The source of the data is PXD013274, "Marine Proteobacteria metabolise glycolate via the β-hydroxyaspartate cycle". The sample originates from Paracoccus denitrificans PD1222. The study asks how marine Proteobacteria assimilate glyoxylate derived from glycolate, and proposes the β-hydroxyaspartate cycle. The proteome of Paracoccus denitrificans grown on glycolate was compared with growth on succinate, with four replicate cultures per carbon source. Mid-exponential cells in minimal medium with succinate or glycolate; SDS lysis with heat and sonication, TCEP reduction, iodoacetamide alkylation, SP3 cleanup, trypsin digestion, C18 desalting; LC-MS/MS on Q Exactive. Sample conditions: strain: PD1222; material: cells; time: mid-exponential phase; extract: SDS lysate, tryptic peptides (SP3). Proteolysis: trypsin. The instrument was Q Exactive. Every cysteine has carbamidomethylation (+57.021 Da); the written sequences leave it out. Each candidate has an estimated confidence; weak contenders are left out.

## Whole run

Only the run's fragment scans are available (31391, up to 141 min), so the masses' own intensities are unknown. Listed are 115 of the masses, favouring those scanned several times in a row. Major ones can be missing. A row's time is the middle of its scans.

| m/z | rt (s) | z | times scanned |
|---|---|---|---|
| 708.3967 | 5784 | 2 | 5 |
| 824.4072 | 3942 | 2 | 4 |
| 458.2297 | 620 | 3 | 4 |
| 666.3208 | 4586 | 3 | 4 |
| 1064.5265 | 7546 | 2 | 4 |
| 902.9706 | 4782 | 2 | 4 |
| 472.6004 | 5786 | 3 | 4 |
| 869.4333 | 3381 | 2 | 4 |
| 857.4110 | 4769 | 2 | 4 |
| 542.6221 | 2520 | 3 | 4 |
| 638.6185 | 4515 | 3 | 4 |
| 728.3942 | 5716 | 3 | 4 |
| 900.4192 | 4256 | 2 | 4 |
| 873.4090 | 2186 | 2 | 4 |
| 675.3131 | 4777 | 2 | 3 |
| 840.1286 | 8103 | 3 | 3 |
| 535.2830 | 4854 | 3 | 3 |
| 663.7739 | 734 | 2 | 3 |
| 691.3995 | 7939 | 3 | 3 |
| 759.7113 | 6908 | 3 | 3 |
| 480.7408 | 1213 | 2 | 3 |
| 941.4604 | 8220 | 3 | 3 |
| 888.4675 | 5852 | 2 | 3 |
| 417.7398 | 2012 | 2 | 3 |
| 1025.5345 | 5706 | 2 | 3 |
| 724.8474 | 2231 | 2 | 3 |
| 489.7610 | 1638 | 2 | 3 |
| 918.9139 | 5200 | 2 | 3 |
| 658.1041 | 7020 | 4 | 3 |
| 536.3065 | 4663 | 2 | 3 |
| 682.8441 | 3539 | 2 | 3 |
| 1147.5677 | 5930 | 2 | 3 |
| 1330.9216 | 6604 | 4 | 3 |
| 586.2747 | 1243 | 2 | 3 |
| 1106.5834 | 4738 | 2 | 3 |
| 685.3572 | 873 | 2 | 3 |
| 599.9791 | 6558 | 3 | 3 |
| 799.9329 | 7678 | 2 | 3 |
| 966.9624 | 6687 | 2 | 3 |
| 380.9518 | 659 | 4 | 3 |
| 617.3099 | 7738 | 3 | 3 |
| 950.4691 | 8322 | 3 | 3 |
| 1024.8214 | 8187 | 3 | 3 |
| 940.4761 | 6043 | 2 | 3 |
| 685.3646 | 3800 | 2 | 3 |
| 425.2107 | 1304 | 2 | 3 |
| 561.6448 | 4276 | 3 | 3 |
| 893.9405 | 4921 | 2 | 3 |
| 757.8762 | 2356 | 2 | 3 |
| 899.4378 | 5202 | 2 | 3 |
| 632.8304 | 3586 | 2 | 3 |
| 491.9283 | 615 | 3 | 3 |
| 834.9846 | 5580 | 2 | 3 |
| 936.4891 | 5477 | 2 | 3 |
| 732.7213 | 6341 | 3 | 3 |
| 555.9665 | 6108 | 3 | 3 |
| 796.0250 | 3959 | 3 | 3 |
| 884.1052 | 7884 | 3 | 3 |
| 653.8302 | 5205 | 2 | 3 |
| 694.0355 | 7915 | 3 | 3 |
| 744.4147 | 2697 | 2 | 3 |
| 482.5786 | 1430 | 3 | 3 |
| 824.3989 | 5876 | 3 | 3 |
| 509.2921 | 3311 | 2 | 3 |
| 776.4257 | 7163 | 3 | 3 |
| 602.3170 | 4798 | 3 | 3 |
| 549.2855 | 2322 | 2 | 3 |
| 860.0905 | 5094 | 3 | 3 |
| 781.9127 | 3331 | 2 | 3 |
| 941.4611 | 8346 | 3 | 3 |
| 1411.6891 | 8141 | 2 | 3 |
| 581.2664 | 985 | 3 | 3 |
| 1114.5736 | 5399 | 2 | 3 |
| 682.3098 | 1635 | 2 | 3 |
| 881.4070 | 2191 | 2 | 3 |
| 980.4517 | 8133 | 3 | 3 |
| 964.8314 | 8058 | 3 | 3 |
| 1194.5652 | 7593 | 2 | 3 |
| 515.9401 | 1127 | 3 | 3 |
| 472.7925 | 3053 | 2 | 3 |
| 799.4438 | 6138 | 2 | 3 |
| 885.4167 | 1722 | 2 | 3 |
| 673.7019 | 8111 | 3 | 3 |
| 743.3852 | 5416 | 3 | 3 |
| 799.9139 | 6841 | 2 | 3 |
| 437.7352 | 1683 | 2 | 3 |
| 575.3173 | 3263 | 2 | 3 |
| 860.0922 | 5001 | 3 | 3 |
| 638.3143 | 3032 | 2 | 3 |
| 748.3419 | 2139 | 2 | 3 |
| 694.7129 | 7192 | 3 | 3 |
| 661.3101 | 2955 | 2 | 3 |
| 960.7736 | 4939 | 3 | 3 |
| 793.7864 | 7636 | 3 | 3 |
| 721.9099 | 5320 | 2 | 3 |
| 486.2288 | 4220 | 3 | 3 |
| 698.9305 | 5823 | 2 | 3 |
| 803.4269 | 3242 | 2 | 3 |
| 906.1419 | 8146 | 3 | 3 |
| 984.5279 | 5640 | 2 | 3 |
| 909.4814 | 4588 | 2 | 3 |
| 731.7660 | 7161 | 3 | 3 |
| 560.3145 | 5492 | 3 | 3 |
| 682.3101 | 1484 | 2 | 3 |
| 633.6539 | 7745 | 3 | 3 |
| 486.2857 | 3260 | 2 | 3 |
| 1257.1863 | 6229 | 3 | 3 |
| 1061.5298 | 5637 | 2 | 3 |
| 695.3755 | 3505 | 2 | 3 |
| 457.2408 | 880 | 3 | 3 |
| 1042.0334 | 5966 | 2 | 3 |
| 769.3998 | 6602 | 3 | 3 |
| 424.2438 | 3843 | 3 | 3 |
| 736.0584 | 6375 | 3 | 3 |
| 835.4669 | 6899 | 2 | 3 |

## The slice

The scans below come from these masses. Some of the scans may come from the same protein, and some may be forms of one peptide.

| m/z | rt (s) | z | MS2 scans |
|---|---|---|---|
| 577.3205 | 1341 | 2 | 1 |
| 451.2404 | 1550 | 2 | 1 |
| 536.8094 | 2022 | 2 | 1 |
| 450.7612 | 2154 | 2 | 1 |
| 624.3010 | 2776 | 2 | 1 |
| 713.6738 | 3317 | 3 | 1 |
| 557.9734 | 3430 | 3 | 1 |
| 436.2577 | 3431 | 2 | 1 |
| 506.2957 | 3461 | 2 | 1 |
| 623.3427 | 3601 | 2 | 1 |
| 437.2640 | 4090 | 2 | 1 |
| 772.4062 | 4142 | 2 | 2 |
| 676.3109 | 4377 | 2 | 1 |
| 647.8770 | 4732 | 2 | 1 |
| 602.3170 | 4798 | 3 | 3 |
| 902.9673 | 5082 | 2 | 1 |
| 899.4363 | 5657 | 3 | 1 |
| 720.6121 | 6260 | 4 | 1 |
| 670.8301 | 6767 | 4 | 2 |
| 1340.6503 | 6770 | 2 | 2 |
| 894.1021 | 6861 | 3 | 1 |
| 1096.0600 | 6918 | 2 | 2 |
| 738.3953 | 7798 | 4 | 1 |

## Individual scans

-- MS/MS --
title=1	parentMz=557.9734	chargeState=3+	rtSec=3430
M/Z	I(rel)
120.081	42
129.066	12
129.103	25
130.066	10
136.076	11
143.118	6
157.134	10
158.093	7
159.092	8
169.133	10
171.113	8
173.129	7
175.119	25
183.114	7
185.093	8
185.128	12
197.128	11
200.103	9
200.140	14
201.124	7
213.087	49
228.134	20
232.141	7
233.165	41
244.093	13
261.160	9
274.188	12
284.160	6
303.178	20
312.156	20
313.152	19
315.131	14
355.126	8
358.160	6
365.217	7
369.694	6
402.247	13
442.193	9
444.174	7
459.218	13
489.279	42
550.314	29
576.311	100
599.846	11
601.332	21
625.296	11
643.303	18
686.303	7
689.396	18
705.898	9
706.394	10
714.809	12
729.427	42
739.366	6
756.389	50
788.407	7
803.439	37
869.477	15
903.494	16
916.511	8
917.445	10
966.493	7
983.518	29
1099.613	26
What it could be:
1) KSENPSIINISSVAGR | near certain
Protein: Short-chain dehydrogenase/reductase SDR (Pden_3572, A1B7Z6)
What each peak is: int(AG) (129.066) | int(VA-CO) (143.118) | y1-NH3 (158.093) | int(VA) (171.113) | int(SI-CO) (173.129) | y1 (175.119) | int(SI-H2O) (183.114) | int(PS) (185.093) | int(IN-CO) (200.140) | int(SI) (201.124) | int(IN) (228.134) | y2 (232.141) | int(EN) (244.093) | y3 (303.178) | b6-H2O^2 (313.152) | b7-H2O^2 (369.694) | y4 (402.247) | b4-NH3 (442.193) | b4 (459.218) | y5 (489.279) | y11-NH3^2 (550.314) | y6 (576.311) | b6-H2O (625.296) | b6 (643.303) | y7 (689.396) | b7-NH3 (739.366) | b7 (756.389) | y8 (803.439) | b8 (869.477) | b9-NH3 (966.493) | b9 (983.518) | y11-NH3 (1099.613)

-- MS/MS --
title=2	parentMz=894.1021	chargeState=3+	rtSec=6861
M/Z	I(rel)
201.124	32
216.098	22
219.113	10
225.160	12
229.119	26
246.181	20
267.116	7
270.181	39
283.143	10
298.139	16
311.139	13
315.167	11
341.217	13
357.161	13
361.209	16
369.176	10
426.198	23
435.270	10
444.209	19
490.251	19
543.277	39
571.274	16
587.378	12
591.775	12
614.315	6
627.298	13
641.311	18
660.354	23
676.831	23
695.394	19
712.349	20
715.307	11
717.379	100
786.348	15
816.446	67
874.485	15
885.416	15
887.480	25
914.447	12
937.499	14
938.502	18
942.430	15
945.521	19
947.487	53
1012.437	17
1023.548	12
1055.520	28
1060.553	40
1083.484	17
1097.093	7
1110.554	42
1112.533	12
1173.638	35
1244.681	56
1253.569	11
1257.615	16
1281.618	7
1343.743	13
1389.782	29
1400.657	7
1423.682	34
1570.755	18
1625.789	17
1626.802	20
What it could be:
1) AVVAGEYDHLPEAAFYMVGGIEDVK | near certain
Protein: ATP synthase subunit beta (atpD, A1B8P0)
What each peak is: int(AF) (219.113) | y2 (246.181) | b3 (270.181) | int(FY-CO) (283.143) | int(PEA) (298.139) | int(FY) (311.139) | b4 (341.217) | y3 (361.209) | int(PEAA) (369.176) | y4 (490.251) | b12^2 (641.311) | y6 (660.354) | b13^2 (676.831) | b14^2 (712.349) | y7 (717.379) | y8 (816.446) | b9 (942.430) | y9 (947.487) | b10 (1055.520) | y10 (1110.554) | y11 (1257.615) | b12 (1281.618) | b14 (1423.682) | b15 (1570.755) | y15 (1625.789) | y15 iso1 (1626.802)

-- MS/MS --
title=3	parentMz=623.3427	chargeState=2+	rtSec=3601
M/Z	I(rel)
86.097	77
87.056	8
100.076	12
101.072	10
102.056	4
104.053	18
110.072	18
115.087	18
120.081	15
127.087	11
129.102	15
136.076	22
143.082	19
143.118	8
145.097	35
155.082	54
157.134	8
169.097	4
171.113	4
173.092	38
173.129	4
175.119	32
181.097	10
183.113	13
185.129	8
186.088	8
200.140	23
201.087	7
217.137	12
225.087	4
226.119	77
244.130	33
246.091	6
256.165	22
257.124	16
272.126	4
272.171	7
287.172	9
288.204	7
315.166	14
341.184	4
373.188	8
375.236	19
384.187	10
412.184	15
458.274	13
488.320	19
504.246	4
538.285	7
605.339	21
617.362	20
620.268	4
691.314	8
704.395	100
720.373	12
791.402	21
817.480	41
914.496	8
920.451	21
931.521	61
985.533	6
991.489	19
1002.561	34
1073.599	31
What it could be:
1) ATAANLSELSLR | near certain
Protein: Biotin synthesis protein BioG (Pden_2920, A1B660)
What each peak is: L/I immonium (86.097) | N immonium (87.056) | E immonium (102.056) | a2 (145.097) | b2-H2O (155.082) | b2 (173.092) | y1 (175.119) | int(AN) (186.088) | b3-H2O (226.119) | b3 (244.130) | int(AAN) (257.124) | a4 (287.172) | y2 (288.204) | b4 (315.166) | y3 (375.236) | b5-NH3 (412.184) | y4 (488.320) | y5 (617.362) | y6 (704.395) | y7 (817.480) | y8-NH3 (914.496) | y8 (931.521) | y9-NH3 (985.533) | y9 (1002.561) | y10 (1073.599)
Probably mixed in: AALAEADFPSVR/2 at m/z 623.82, with b2 (143.082) | b3 (256.165) | y4 (458.274) | y5 (605.339) | y6 (720.373) | y7 (791.402) | y8 (920.451) | y9 (991.489)

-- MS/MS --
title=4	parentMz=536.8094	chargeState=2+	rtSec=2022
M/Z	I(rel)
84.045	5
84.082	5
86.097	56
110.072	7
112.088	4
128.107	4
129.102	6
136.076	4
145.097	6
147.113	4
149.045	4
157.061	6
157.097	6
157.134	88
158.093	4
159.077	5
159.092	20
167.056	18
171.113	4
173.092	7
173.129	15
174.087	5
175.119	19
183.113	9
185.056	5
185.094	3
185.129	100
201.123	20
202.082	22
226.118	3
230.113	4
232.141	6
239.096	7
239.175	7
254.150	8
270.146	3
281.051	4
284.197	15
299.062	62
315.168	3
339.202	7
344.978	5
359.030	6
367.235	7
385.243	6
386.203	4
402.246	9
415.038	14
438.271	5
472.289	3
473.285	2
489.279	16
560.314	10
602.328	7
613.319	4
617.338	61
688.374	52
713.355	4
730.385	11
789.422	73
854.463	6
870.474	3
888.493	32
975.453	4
What it could be:
1) AIVTAGASGIGR | near certain
Protein: Short-chain dehydrogenase/reductase SDR (Pden_3572, A1B7Z6)
What each peak is: L/I immonium (86.097) | R-NH3 immonium (112.088) | int(TA-CO) (145.097) | a2 (157.134) | y1-NH3 (158.093) | int(AS) (159.077) | int(GI) (171.113) | int(TA) (173.092) | int(VT-CO) (173.129) | y1 (175.119) | int(VT-H2O) (183.113) | b2 (185.129) | int(VT) (201.123) | int(TAG) (230.113) | y2 (232.141) | b3 (284.197) | int(SGIG) (315.168) | b4-H2O (367.235) | b4 (385.243) | y4 (402.246) | b5-H2O (438.271) | y5 (489.279) | y6 (560.314) | y7 (617.338) | y8 (688.374) | y9 (789.422) | y10-H2O (870.474) | y10 (888.493)

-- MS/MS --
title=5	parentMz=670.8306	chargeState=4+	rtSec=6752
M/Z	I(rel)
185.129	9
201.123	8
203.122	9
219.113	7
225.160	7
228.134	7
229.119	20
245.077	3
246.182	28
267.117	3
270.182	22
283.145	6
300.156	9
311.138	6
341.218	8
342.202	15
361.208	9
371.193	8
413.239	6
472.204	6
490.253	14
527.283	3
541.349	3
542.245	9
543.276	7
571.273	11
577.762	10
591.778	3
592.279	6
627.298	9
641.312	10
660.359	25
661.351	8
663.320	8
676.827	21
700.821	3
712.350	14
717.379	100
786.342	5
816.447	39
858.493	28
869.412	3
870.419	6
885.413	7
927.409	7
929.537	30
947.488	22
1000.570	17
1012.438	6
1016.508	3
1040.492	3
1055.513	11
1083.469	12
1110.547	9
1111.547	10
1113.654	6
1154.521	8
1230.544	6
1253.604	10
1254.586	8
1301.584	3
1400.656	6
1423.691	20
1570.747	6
The same neutral mass as scan 2, at another charge, but 2 min earlier. Shared peaks include scan 2's y2, y3, y4, y6, y7, y8, y9 and y10.
What it could be:
1) AVVAGEYDHLPEAAFYMVGGIEDVK | near certain
Protein: ATP synthase subunit beta (atpD, A1B8P0)
What each peak is: int(AF) (219.113) | int(VAG) (228.134) | int(ED) (245.077) | y2 (246.182) | b3 (270.182) | int(FY-CO) (283.145) | int(GIE) (300.156) | int(FY) (311.138) | b4 (341.218) | y3 (361.208) | y4 (490.253) | b6 (527.283) | b12^2 (641.312) | y6 (660.359) | b13^2 (676.827) | b14^2 (712.350) | y7 (717.379) | y8 (816.447) | y24^3 (870.419) | y9 (947.488) | b10 (1055.513) | y10 (1110.547) | y10 iso1 (1111.547) | b14 (1423.691) | b15 (1570.747)

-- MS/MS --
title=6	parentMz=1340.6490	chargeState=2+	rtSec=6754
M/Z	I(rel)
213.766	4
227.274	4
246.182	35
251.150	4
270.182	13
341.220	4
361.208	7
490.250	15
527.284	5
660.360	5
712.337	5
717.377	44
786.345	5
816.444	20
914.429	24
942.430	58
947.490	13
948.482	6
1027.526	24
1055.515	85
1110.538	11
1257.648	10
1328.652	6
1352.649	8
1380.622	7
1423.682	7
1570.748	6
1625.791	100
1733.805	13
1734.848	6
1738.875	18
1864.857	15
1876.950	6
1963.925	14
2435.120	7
Same neutral mass as scan 2, at another charge, but 2 min earlier. Shared peaks include scan 2's y3, y4, y6, y7, y8, y9, y10 and y15.
What it could be:
1) AVVAGEYDHLPEAAFYMVGGIEDVK | near certain
Protein: ATP synthase subunit beta (atpD, A1B8P0)
What each peak is: y2 (246.182) | int(HL) (251.150) | b3 (270.182) | b4 (341.220) | y3 (361.208) | y4 (490.250) | b6 (527.284) | y6 (660.360) | b14^2 (712.337) | y7 (717.377) | y8 (816.444) | b9 (942.430) | y9 (947.490) | a10 (1027.526) | b10 (1055.515) | y10 (1110.538) | y12 (1328.652) | b13 (1352.649) | b14 (1423.682) | b15 (1570.748) | y15 (1625.791) | b16 (1733.805) | y16 (1738.875) | b17 (1864.857) | b18 (1963.925) | b23 (2435.120)

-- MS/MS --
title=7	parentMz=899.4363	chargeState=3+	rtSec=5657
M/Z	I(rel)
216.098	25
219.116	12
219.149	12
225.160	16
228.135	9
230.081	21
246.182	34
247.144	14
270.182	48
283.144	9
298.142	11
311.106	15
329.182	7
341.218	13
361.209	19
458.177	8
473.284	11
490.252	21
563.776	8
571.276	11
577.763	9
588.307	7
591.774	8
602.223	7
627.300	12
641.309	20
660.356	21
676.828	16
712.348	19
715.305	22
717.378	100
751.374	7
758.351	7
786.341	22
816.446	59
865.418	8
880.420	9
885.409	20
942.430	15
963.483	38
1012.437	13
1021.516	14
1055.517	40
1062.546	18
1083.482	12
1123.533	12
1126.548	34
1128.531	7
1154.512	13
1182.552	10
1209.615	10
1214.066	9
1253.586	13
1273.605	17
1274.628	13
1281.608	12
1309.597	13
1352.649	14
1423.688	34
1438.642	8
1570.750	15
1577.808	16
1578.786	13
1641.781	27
Compared with scan 5, the neutral mass is about 15.99 Da heavier. Recurring here: scan 5's b14^2, b15, y2, y3, y4, y6, y7 and y8. Moved by the same mass: scan 5's y9 to 963.483, y10 to 1126.548.
What it could be:
1) AVVAGEYDHLPEAAFYM[Oxidation]VGGIEDVK | near certain
Protein: ATP synthase subunit beta (atpD, A1B8P0)
What each peak is: int(VAG) (228.135) | y2 (246.182) | b3 (270.182) | int(PEA) (298.142) | int(YM[Oxidation]) (311.106) | b4 (341.218) | y3 (361.209) | int(FYM[Oxidation]) (458.177) | y4 (490.252) | y10^2 (563.776) | b12^2 (641.309) | y6 (660.356) | b13^2 (676.828) | b14^2 (712.348) | y7 (717.378) | y8 (816.446) | b9 (942.430) | y9 (963.483) | b10 (1055.517) | y10-CH4SO (1062.546) | y10 (1126.548) | y11-CH4SO (1209.615) | y22^2 (1214.066) | y11 (1273.605) | b12 (1281.608) | b13 (1352.649) | b14 (1423.688) | b15 (1570.750) | y15 (1641.781)

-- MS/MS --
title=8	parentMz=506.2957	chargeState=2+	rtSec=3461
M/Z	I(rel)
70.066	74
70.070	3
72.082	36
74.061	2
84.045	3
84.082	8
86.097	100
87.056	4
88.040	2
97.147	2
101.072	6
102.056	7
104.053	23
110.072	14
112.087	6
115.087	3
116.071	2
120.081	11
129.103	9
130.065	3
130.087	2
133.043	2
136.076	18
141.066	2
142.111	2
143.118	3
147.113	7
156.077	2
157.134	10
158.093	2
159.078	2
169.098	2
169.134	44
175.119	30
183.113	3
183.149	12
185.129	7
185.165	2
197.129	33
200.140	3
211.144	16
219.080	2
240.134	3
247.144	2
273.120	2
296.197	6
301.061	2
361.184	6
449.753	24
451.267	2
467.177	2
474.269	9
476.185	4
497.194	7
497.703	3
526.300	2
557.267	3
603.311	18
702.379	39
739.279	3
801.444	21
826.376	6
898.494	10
What it could be:
1) IPVVELADR | near certain
Protein: Transcriptional regulator, AsnC family (Pden_4624, A1BAZ3)
What each peak is: P immonium (70.066) | V immonium (72.082) | E-H2O immonium (84.045) | L/I immonium (86.097) | D immonium (88.040) | E immonium (102.056) | R-NH3 immonium (112.087) | int(LA-CO) (157.134) | y1-NH3 (158.093) | int(PV-CO) (169.134) | y1 (175.119) | a2 (183.149) | int(LA) (185.129) | int(PV) (197.129) | b2 (211.144) | y2-NH3 (273.120) | int(PVV) (296.197) | y3 (361.184) | y8^2 (449.753) | y4 (474.269) | y5 (603.311) | y6 (702.379) | y7 (801.444) | y8 (898.494)

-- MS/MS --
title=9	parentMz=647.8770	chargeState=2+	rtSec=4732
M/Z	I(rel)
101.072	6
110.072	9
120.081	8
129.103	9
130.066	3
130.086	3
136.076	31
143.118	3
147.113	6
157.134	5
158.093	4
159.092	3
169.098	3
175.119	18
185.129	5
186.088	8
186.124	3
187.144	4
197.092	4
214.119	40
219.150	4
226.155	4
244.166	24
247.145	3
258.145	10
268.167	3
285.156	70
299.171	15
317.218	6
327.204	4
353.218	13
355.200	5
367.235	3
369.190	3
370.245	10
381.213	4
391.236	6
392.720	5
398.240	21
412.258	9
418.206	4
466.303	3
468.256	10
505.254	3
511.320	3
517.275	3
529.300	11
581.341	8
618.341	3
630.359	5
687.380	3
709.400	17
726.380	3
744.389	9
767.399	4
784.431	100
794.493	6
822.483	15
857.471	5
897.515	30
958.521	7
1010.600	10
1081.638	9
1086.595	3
What it could be:
1) VNAILPGLVAGDR | near certain
Protein: Short-chain dehydrogenase/reductase SDR (Pden_3572, A1B7Z6)
What each peak is: int(AI-CO) (157.134) | y1-NH3 (158.093) | y1 (175.119) | int(AI) (185.129) | int(NA) (186.088) | a2 (186.124) | b2-NH3 (197.092) | b2 (214.119) | int(LPG) (268.167) | b3 (285.156) | int(NAI) (299.171) | int(PGLV) (367.235) | a4 (370.245) | b4-NH3 (381.213) | y8^2 (392.720) | b4 (398.240) | int(NAIL) (412.258) | y4 (418.206) | b5 (511.320) | y5 (517.275) | y6 (630.359) | y7 (687.380) | y8-NH3 (767.399) | y8 (784.431) | y9 (897.515) | y10 (1010.600) | y11 (1081.638)

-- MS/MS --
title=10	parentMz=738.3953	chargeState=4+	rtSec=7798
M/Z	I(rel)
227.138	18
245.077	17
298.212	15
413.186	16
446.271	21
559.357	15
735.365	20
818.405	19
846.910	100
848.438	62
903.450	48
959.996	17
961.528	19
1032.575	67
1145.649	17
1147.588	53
What it could be:
1) YKSLQDIIAILGMDELSEEDKLTVAR | very likely
Protein: ATP synthase subunit beta (atpD, A1B8P0)
What each peak is: int(DE) (245.077) | int(IIA) (298.212) | y4 (446.271) | y5 (559.357) | b6 (735.365) | y14^2 (818.405) | y15^2 (846.910) | b7 (848.438) | y16^2 (903.450) | y17^2 (959.996) | b8 (961.528) | b9 (1032.575) | b10 (1145.649) | y10 (1147.588)

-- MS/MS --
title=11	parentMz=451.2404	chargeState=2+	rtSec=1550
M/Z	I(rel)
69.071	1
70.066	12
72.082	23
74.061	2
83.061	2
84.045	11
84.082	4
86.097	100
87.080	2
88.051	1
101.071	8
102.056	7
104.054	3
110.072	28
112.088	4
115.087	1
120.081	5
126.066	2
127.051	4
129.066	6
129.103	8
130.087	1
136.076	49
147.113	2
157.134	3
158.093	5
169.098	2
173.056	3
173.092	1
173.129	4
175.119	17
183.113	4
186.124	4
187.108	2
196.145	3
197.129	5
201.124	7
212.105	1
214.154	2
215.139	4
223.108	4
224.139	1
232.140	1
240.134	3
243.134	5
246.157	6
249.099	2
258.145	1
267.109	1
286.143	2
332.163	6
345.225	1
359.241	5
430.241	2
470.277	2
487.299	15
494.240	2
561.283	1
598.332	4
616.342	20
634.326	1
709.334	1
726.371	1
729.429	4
What it could be:
1) GDIEQIAR | near certain
Protein: YjiS-like domain-containing protein (Pden_0623, A1AZP1)
What each peak is: E-H2O immonium (84.045) | L/I immonium (86.097) | Q immonium (101.071) | E immonium (102.056) | R-NH3 immonium (112.088) | y1-NH3 (158.093) | b2 (173.056) | y1 (175.119) | int(IE-CO) (215.139) | int(IE) (243.134) | y2 (246.157) | a3 (258.145) | b3 (286.143) | y3 (359.241) | y4-NH3 (470.277) | y4 (487.299) | y5-H2O (598.332) | y5 (616.342) | y6 (729.429)

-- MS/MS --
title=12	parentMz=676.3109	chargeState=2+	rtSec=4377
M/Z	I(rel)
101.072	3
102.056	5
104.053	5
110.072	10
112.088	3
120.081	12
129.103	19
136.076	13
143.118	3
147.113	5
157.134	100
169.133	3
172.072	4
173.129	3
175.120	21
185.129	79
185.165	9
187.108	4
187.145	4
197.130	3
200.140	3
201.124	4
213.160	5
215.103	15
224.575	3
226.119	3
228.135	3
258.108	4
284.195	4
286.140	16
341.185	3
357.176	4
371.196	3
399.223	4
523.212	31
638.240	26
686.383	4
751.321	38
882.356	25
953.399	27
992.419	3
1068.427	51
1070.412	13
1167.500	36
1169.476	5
What it could be:
1) AIVDAMLDCGMR | near certain
Protein: Short-chain dehydrogenase/reductase SDR (Pden_3572, A1B7Z6)
What each peak is: M immonium (104.053) | R-NH3 immonium (112.088) | a2 (157.134) | y1 (175.120) | b2 (185.129) | int(IV-CO) (185.165) | int(VD-CO) (187.108) | int(IV) (213.160) | int(VD) (215.103) | b3 (284.195) | int(VDA) (286.140) | b4 (399.223) | y4 (523.212) | y5 (638.240) | y6 (751.321) | y7 (882.356) | y8 (953.399) | y9 (1068.427) | y10 (1167.500)

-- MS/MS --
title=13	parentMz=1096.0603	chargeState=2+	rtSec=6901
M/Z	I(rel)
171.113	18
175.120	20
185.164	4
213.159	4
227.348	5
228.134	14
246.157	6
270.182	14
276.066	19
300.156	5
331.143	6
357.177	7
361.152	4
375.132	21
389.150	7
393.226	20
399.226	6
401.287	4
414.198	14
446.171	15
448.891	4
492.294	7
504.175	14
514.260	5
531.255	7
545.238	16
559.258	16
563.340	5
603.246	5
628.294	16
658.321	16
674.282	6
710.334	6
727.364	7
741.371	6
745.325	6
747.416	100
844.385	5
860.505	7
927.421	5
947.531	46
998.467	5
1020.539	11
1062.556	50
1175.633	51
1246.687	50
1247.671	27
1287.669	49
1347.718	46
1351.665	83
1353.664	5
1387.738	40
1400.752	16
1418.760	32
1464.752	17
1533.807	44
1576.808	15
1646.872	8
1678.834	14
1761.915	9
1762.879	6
What it could be:
1) VAVCDIDATALDSLPSAVFAR | near certain
Protein: Short-chain dehydrogenase/reductase SDR (Pden_3572, A1B7Z6)
What each peak is: b2 (171.113) | y1 (175.120) | y2 (246.157) | b3 (270.182) | int(CD) (276.066) | int(IDA) (300.156) | int(AVC) (331.143) | int(VCD) (375.132) | int(CDI) (389.150) | y3 (393.226) | int(AVCD) (446.171) | y4 (492.294) | int(CDID) (504.175) | b5 (545.238) | y5 (563.340) | b6 (658.321) | y7 (747.416) | b8 (844.385) | y8 (860.505) | b9-H2O (927.421) | y9 (947.531) | b10-H2O (998.467) | y10 (1062.556) | y11 (1175.633) | y12 (1246.687) | y13 (1347.718) | y14-H2O (1400.752) | y14 (1418.760) | y15 (1533.807) | y16 (1646.872) | y17 (1761.915)
Probably mixed in: NLEGVDVLPSM[Oxidation]GANVYDILR/2 at m/z 1096.06, with b2 (228.134) | b3 (357.177) | y3 (401.287) | b4 (414.198) | b6 (628.294) | b7 (727.364) | y12 (1351.665) | y13 (1464.752)

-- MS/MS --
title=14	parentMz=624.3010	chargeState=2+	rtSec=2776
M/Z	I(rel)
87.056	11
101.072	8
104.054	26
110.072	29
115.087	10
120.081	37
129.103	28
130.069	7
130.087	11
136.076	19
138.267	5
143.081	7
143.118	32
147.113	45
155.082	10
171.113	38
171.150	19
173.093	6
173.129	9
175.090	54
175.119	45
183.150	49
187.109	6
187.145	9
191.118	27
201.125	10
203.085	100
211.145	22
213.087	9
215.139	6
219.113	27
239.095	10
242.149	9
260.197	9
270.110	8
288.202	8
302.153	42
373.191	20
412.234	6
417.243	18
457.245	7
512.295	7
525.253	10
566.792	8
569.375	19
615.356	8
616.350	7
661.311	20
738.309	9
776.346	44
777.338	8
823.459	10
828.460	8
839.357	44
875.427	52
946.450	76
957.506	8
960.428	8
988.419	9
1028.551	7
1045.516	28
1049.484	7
What it could be:
1) MAVAVDEDEIR | near certain
Protein: ATP-dependent helicase HrpB (Pden_0640, A1AZQ8)
What each peak is: M immonium (104.054) | int(AV-CO) (143.118) | int(AV) (171.113) | a2 (175.090) | y1 (175.119) | b2 (203.085) | int(AVA) (242.149) | y2 (288.202) | b3 (302.153) | b4 (373.191) | y3 (417.243) | y5 (661.311) | y6 (776.346) | y8 (946.450) | y9 (1045.516)

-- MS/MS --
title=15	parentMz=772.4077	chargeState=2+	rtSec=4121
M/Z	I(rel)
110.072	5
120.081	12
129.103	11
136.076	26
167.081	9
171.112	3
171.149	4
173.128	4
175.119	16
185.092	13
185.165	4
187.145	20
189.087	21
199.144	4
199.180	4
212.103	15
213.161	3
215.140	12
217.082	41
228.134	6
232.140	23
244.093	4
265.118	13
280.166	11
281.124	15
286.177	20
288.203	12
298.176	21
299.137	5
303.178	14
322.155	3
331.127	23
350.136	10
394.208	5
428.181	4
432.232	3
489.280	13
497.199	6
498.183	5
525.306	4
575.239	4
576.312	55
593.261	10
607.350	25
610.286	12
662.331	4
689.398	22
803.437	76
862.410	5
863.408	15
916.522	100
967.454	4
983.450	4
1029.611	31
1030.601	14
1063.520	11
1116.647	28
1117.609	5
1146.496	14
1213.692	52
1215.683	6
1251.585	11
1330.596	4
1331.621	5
Against scan 1, this peptide measures about 128.10 Da lighter. The peaks in common include scan 1's y1, y2, y3, y5, y6, y7 and y8. Shifted by that mass: scan 1's b4 to 331.127 (b3 here).
What it could be:
1) SENPSIINISSVAGR | near certain
Protein: Short-chain dehydrogenase/reductase SDR (Pden_3572, A1B7Z6)
What each peak is: int(PS-H2O) (167.081) | int(VA) (171.112) | y1 (175.119) | int(PS) (185.092) | a2 (189.087) | int(NP) (212.103) | b2 (217.082) | int(IN) (228.134) | y2 (232.140) | int(EN) (244.093) | int(PSI-H2O) (280.166) | int(NPS-H2O) (281.124) | int(PSI) (298.176) | int(NPS) (299.137) | y3 (303.178) | b3 (331.127) | b4 (428.181) | y5 (489.280) | b5-H2O (497.199) | b5-NH3 (498.183) | int(PSIIN) (525.306) | y6 (576.312) | y12^2 (607.350) | b6-H2O (610.286) | y7 (689.398) | y8 (803.437) | y9 (916.522) | y10 (1029.611) | y11 (1116.647) | y12 (1213.692)

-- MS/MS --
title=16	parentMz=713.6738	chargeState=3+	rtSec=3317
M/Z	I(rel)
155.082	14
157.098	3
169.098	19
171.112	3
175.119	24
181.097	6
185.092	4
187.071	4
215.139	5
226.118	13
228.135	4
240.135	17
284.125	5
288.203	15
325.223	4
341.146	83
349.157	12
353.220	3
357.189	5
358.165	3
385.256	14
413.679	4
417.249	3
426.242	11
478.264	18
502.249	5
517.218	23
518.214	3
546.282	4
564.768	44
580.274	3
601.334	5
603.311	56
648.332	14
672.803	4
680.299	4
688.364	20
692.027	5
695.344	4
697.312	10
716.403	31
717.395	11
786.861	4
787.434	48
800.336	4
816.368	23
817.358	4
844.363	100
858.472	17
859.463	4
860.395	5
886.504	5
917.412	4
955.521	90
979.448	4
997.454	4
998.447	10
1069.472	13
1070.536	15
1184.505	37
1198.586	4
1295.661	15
What it could be:
1) RAECPTEPGADPAALGEELR | near certain
Protein: Biotin synthesis protein BioG (Pden_2920, A1B660)
What each peak is: int(PG) (155.082) | int(PA) (169.098) | int(LG) (171.112) | y1 (175.119) | int(AD) (187.071) | int(PGA) (226.118) | int(PAA) (240.135) | int(EPG) (284.125) | y2 (288.203) | int(PGAD) (341.146) | b6-H2O^2 (349.157) | int(PAAL) (353.220) | b3 (357.189) | b6^2 (358.165) | b7-H2O^2 (413.679) | y3 (417.249) | y9^2 (478.264) | b4 (517.218) | y4 (546.282) | y5 (603.311) | y13^2 (648.332) | b6-H2O (697.312) | y6 (716.403) | y7 (787.434) | a7 (816.368) | b7 (844.363) | y8 (858.472) | b18-H2O^2 (917.412) | y9 (955.521) | b9 (998.447) | b10 (1069.472) | y10 (1070.536) | b11 (1184.505) | y13 (1295.661)

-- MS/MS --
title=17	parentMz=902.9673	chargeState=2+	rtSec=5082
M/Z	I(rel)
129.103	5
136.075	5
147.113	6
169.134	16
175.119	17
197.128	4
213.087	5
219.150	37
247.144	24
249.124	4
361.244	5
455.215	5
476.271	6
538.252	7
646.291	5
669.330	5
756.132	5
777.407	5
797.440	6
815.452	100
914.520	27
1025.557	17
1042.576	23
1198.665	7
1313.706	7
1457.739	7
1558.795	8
What it could be:
1) VFTGSDGVQVPLEDTIK | near certain
Protein: ATP synthase subunit beta (atpD, A1B8P0)
What each peak is: y1-H2O (129.103) | y1 (147.113) | int(VP-CO) (169.134) | int(VP) (197.128) | a2 (219.150) | b2 (247.144) | int(FT) (249.124) | y3 (361.244) | int(PLED) (455.215) | y4 (476.271) | b7-H2O (646.291) | y7-H2O (797.440) | y7 (815.452) | y8 (914.520) | y9-NH3 (1025.557) | y9 (1042.576) | y11 (1198.665) | y12 (1313.706) | y14 (1457.739) | y15 (1558.795)

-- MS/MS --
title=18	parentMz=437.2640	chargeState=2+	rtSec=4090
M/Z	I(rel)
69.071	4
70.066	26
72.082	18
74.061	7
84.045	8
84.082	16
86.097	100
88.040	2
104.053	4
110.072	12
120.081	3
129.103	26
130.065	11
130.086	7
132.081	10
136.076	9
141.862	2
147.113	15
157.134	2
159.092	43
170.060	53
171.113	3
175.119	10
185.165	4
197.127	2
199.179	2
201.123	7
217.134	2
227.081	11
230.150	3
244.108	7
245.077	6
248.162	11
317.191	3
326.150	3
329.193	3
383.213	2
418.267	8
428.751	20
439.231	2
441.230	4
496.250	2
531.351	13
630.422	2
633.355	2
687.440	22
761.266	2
What it could be:
1) WGVIGLTK | near certain
Protein: Short-chain dehydrogenase/reductase SDR (Pden_3572, A1B7Z6)
What each peak is: V immonium (72.082) | T immonium (74.061) | K-NH3 immonium (84.082) | L/I immonium (86.097) | y1-H2O (129.103) | y1-NH3 (130.086) | y1 (147.113) | W immonium (159.092) | int(IG) (171.113) | y4-NH3^2 (201.123) | y2-H2O (230.150) | b2 (244.108) | y2 (248.162) | y4 (418.267) | prec-NH3^2 (428.751) | y5 (531.351) | y6 (630.422) | y7 (687.440)

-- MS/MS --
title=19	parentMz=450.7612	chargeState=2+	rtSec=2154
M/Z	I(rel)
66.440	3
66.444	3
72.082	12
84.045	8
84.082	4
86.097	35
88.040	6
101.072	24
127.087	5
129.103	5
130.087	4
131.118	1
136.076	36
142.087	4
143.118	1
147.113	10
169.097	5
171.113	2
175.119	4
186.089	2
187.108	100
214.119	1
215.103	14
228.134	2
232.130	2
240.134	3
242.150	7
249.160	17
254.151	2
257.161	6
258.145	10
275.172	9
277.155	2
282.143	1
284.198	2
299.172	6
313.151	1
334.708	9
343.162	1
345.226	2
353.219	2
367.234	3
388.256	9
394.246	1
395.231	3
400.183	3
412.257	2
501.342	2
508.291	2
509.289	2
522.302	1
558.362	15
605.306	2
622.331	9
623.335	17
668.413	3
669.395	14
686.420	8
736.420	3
What it could be:
1) DVQGILQK | near certain
Protein: ATP synthase subunit beta (atpD, A1B8P0)
What each peak is: V immonium (72.082) | Q-NH3 immonium (84.045) | K-NH3 immonium (84.082) | L/I immonium (86.097) | a1 (88.040) | Q immonium (101.072) | y1-H2O (129.103) | y1-NH3 (130.087) | int(GI-CO) (143.118) | y1 (147.113) | int(GI) (171.113) | int(QG) (186.089) | a2 (187.108) | b2 (215.103) | int(VQ) (228.134) | int(LQ) (242.150) | y2-H2O (257.161) | y2-NH3 (258.145) | y2 (275.172) | int(GIL) (284.198) | int(QGI) (299.172) | b3 (343.162) | y3 (388.256) | b4 (400.183) | int(QGIL) (412.257) | y4 (501.342) | y5 (558.362) | y6-NH3 (669.395) | y6 (686.420)

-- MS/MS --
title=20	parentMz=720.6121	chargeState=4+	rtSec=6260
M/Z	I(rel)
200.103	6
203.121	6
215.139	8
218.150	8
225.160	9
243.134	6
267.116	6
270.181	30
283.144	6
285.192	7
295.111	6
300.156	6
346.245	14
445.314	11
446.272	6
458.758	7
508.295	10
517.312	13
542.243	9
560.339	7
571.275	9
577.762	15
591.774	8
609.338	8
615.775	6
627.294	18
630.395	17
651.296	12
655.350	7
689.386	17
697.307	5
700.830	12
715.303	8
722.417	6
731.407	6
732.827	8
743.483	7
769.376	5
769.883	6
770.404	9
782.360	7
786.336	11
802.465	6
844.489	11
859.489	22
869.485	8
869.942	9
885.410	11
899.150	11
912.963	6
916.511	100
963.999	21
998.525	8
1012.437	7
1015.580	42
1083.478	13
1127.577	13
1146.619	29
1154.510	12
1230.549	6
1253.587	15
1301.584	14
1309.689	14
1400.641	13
Against scan 5, this peptide measures about 199.13 Da heavier. The peaks in common include scan 5's b3. Shifted by that mass: scan 5's y2 to 445.314 (y4 here), y3 to 560.339 (y5 here), y4 to 689.386 (y6 here), y6 to 859.489 (y8 here), y7 to 916.511 (y9 here).
What it could be:
1) AVVAGEYDHLPEAAFYMVGGIEDVKAK | near certain
Protein: ATP synthase subunit beta (atpD, A1B8P0)
What each peak is: int(IE-CO) (215.139) | y2 (218.150) | int(IE) (243.134) | int(YM-CO) (267.116) | b3 (270.181) | int(YM) (295.111) | int(GIE) (300.156) | y3 (346.245) | y4 (445.314) | y9^2 (458.758) | y10^2 (508.295) | y5 (560.339) | y12^2 (655.350) | y6 (689.386) | y7 (802.465) | y8 (859.489) | y17^2 (912.963) | y9 (916.511) | y10 (1015.580) | y11 (1146.619) | y12 (1309.689)

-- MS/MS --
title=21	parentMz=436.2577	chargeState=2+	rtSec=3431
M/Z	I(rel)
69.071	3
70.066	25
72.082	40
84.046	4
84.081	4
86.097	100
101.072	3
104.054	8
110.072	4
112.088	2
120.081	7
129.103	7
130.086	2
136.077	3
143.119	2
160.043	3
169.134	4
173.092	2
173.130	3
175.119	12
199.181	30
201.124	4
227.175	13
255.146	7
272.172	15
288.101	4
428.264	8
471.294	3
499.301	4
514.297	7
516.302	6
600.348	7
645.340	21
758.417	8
What it could be:
1) ILMLEPR | near certain
Protein: ATP-dependent helicase HrpB (Pden_0640, A1AZQ8)
What each peak is: P immonium (70.066) | E-H2O immonium (84.046) | L/I immonium (86.097) | M immonium (104.054) | R-NH3 immonium (112.088) | y1 (175.119) | a2 (199.181) | b2 (227.175) | y2-NH3 (255.146) | y2 (272.172) | b4 (471.294) | y4 (514.297) | b5 (600.348) | y5 (645.340) | y6 (758.417)

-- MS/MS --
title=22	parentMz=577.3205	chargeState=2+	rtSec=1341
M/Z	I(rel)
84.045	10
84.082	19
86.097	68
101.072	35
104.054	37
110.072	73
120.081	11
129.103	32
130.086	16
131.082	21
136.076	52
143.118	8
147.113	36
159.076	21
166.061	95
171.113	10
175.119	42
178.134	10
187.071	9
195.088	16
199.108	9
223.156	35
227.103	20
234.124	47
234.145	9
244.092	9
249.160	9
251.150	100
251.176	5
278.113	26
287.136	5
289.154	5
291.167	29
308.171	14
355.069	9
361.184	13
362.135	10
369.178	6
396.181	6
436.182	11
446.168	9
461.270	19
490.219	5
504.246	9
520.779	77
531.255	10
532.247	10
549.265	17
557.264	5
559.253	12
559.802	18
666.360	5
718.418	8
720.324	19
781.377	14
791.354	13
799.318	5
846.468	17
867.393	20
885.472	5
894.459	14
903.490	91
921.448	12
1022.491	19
What it could be:
1) IHGGAGSLGIGSK | near certain
Protein: YjiS-like domain-containing protein (Pden_0623, A1AZP1)
What each peak is: K-NH3 immonium (84.082) | L/I immonium (86.097) | H immonium (110.072) | y1-H2O (129.103) | y1-NH3 (130.086) | int(LG-CO) (143.118) | y1 (147.113) | int(LG) (171.113) | int(HG) (195.088) | a2 (223.156) | y2 (234.145) | b2 (251.150) | y3 (291.167) | b3 (308.171) | y5 (461.270) | y12^2 (520.779) | y10 (846.468) | y11-H2O (885.472) | y11 (903.490)

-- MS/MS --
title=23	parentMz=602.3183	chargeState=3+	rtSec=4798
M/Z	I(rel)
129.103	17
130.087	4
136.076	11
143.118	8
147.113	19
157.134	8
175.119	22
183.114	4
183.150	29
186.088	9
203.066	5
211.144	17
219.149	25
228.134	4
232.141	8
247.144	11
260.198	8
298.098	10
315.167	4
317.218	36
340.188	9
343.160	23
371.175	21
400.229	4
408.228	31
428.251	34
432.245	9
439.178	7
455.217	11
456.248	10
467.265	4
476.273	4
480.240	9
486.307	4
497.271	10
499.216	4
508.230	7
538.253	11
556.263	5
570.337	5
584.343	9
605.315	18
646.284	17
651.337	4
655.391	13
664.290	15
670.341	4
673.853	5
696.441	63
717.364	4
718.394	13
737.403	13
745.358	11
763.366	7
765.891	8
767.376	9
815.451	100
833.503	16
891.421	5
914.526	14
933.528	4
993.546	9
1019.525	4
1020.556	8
Same neutral mass as scan 17, at another charge, but 5 min earlier. Recurring here: that scan's b2, y1, y4, y7 and y8.
What it could be:
1) VFTGSDGVQVPLEDTIK | near certain
Protein: ATP synthase subunit beta (atpD, A1B8P0)
What each peak is: y1-H2O (129.103) | y1-NH3 (130.087) | y1 (147.113) | a2 (219.149) | b2 (247.144) | y2 (260.198) | int(PLE) (340.188) | y7^2 (408.228) | int(PLED) (455.217) | y4 (476.273) | int(PLEDT) (556.263) | y5 (605.315) | b7-H2O (646.284) | b7 (664.290) | y6 (718.394) | b8-H2O (745.358) | b8 (763.366) | y7 (815.451) | b9 (891.421) | y8 (914.526)

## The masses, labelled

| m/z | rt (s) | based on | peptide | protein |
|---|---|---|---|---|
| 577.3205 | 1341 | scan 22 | IHGGAGSLGIGSK | YjiS-like domain-containing protein (A1AZP1) |
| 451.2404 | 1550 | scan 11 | GDIEQIAR | YjiS-like domain-containing protein (A1AZP1) |
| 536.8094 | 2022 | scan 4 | AIVTAGASGIGR | Short-chain dehydrogenase/reductase SDR (A1B7Z6) |
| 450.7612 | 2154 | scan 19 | DVQGILQK | atpD |
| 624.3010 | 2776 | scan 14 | MAVAVDEDEIR | ATP-dependent helicase HrpB (A1AZQ8) |
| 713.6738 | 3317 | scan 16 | RAECPTEPGADPAALGEELR | Biotin synthesis protein BioG (A1B660) |
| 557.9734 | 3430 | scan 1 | KSENPSIINISSVAGR | Short-chain dehydrogenase/reductase SDR (A1B7Z6) |
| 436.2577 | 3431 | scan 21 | ILMLEPR | ATP-dependent helicase HrpB (A1AZQ8) |
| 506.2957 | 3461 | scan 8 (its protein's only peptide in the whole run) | IPVVELADR | Transcriptional regulator, AsnC family (A1BAZ3) (rests on one peptide) |
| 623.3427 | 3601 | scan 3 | ATAANLSELSLR | Biotin synthesis protein BioG (A1B660) |
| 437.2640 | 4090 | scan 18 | WGVIGLTK | Short-chain dehydrogenase/reductase SDR (A1B7Z6) |
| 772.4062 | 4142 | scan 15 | SENPSIINISSVAGR | Short-chain dehydrogenase/reductase SDR (A1B7Z6) |
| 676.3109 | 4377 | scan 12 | AIVDAMLDCGMR | Short-chain dehydrogenase/reductase SDR (A1B7Z6) |
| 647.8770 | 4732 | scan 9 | VNAILPGLVAGDR | Short-chain dehydrogenase/reductase SDR (A1B7Z6) |
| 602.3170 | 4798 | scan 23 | VFTGSDGVQVPLEDTIK | atpD |
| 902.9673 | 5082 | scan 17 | VFTGSDGVQVPLEDTIK | atpD |
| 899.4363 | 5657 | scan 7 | AVVAGEYDHLPEAAFYM[Oxidation]VGGIEDVK | atpD |
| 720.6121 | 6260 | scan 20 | AVVAGEYDHLPEAAFYMVGGIEDVKAK | atpD |
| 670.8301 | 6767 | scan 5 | AVVAGEYDHLPEAAFYMVGGIEDVK | atpD |
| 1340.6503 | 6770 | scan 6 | AVVAGEYDHLPEAAFYMVGGIEDVK | atpD |
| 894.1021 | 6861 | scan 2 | AVVAGEYDHLPEAAFYMVGGIEDVK | atpD |
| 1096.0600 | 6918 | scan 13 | VAVCDIDATALDSLPSAVFAR | Short-chain dehydrogenase/reductase SDR (A1B7Z6) |
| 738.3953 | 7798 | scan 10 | YKSLQDIIAILGMDELSEEDKLTVAR | atpD |

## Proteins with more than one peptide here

- Scans 1, 4, 9, 12, 13, 15 and 18: 7 peptides of Short-chain dehydrogenase/reductase SDR (Pden_3572, A1B7Z6). These scans cover residues 10-54, 126-141, 155-162 and 175-187 of its 255 residues.
- Scans 2, 5, 6, 7, 10, 17, 19, 20 and 23: 5 peptides of ATP synthase subunit beta (atpD, A1B8P0). These scans cover residues 369-402, 419-435 and 439-465 of its 474 residues.
- Scans 3 and 16: 2 peptides of Biotin synthesis protein BioG (Pden_2920, A1B660). These scans cover residues 105-116 and 121-140 of its 202 residues.
- Scans 11 and 22: 2 peptides of YjiS-like domain-containing protein (Pden_0623, A1AZP1). These scans cover residues 9-21 and 55-62 of its 64 residues.
- Scans 14 and 21: 2 peptides of ATP-dependent helicase HrpB (Pden_0640, A1AZQ8). These scans cover residues 48-54 and 555-565 of its 802 residues.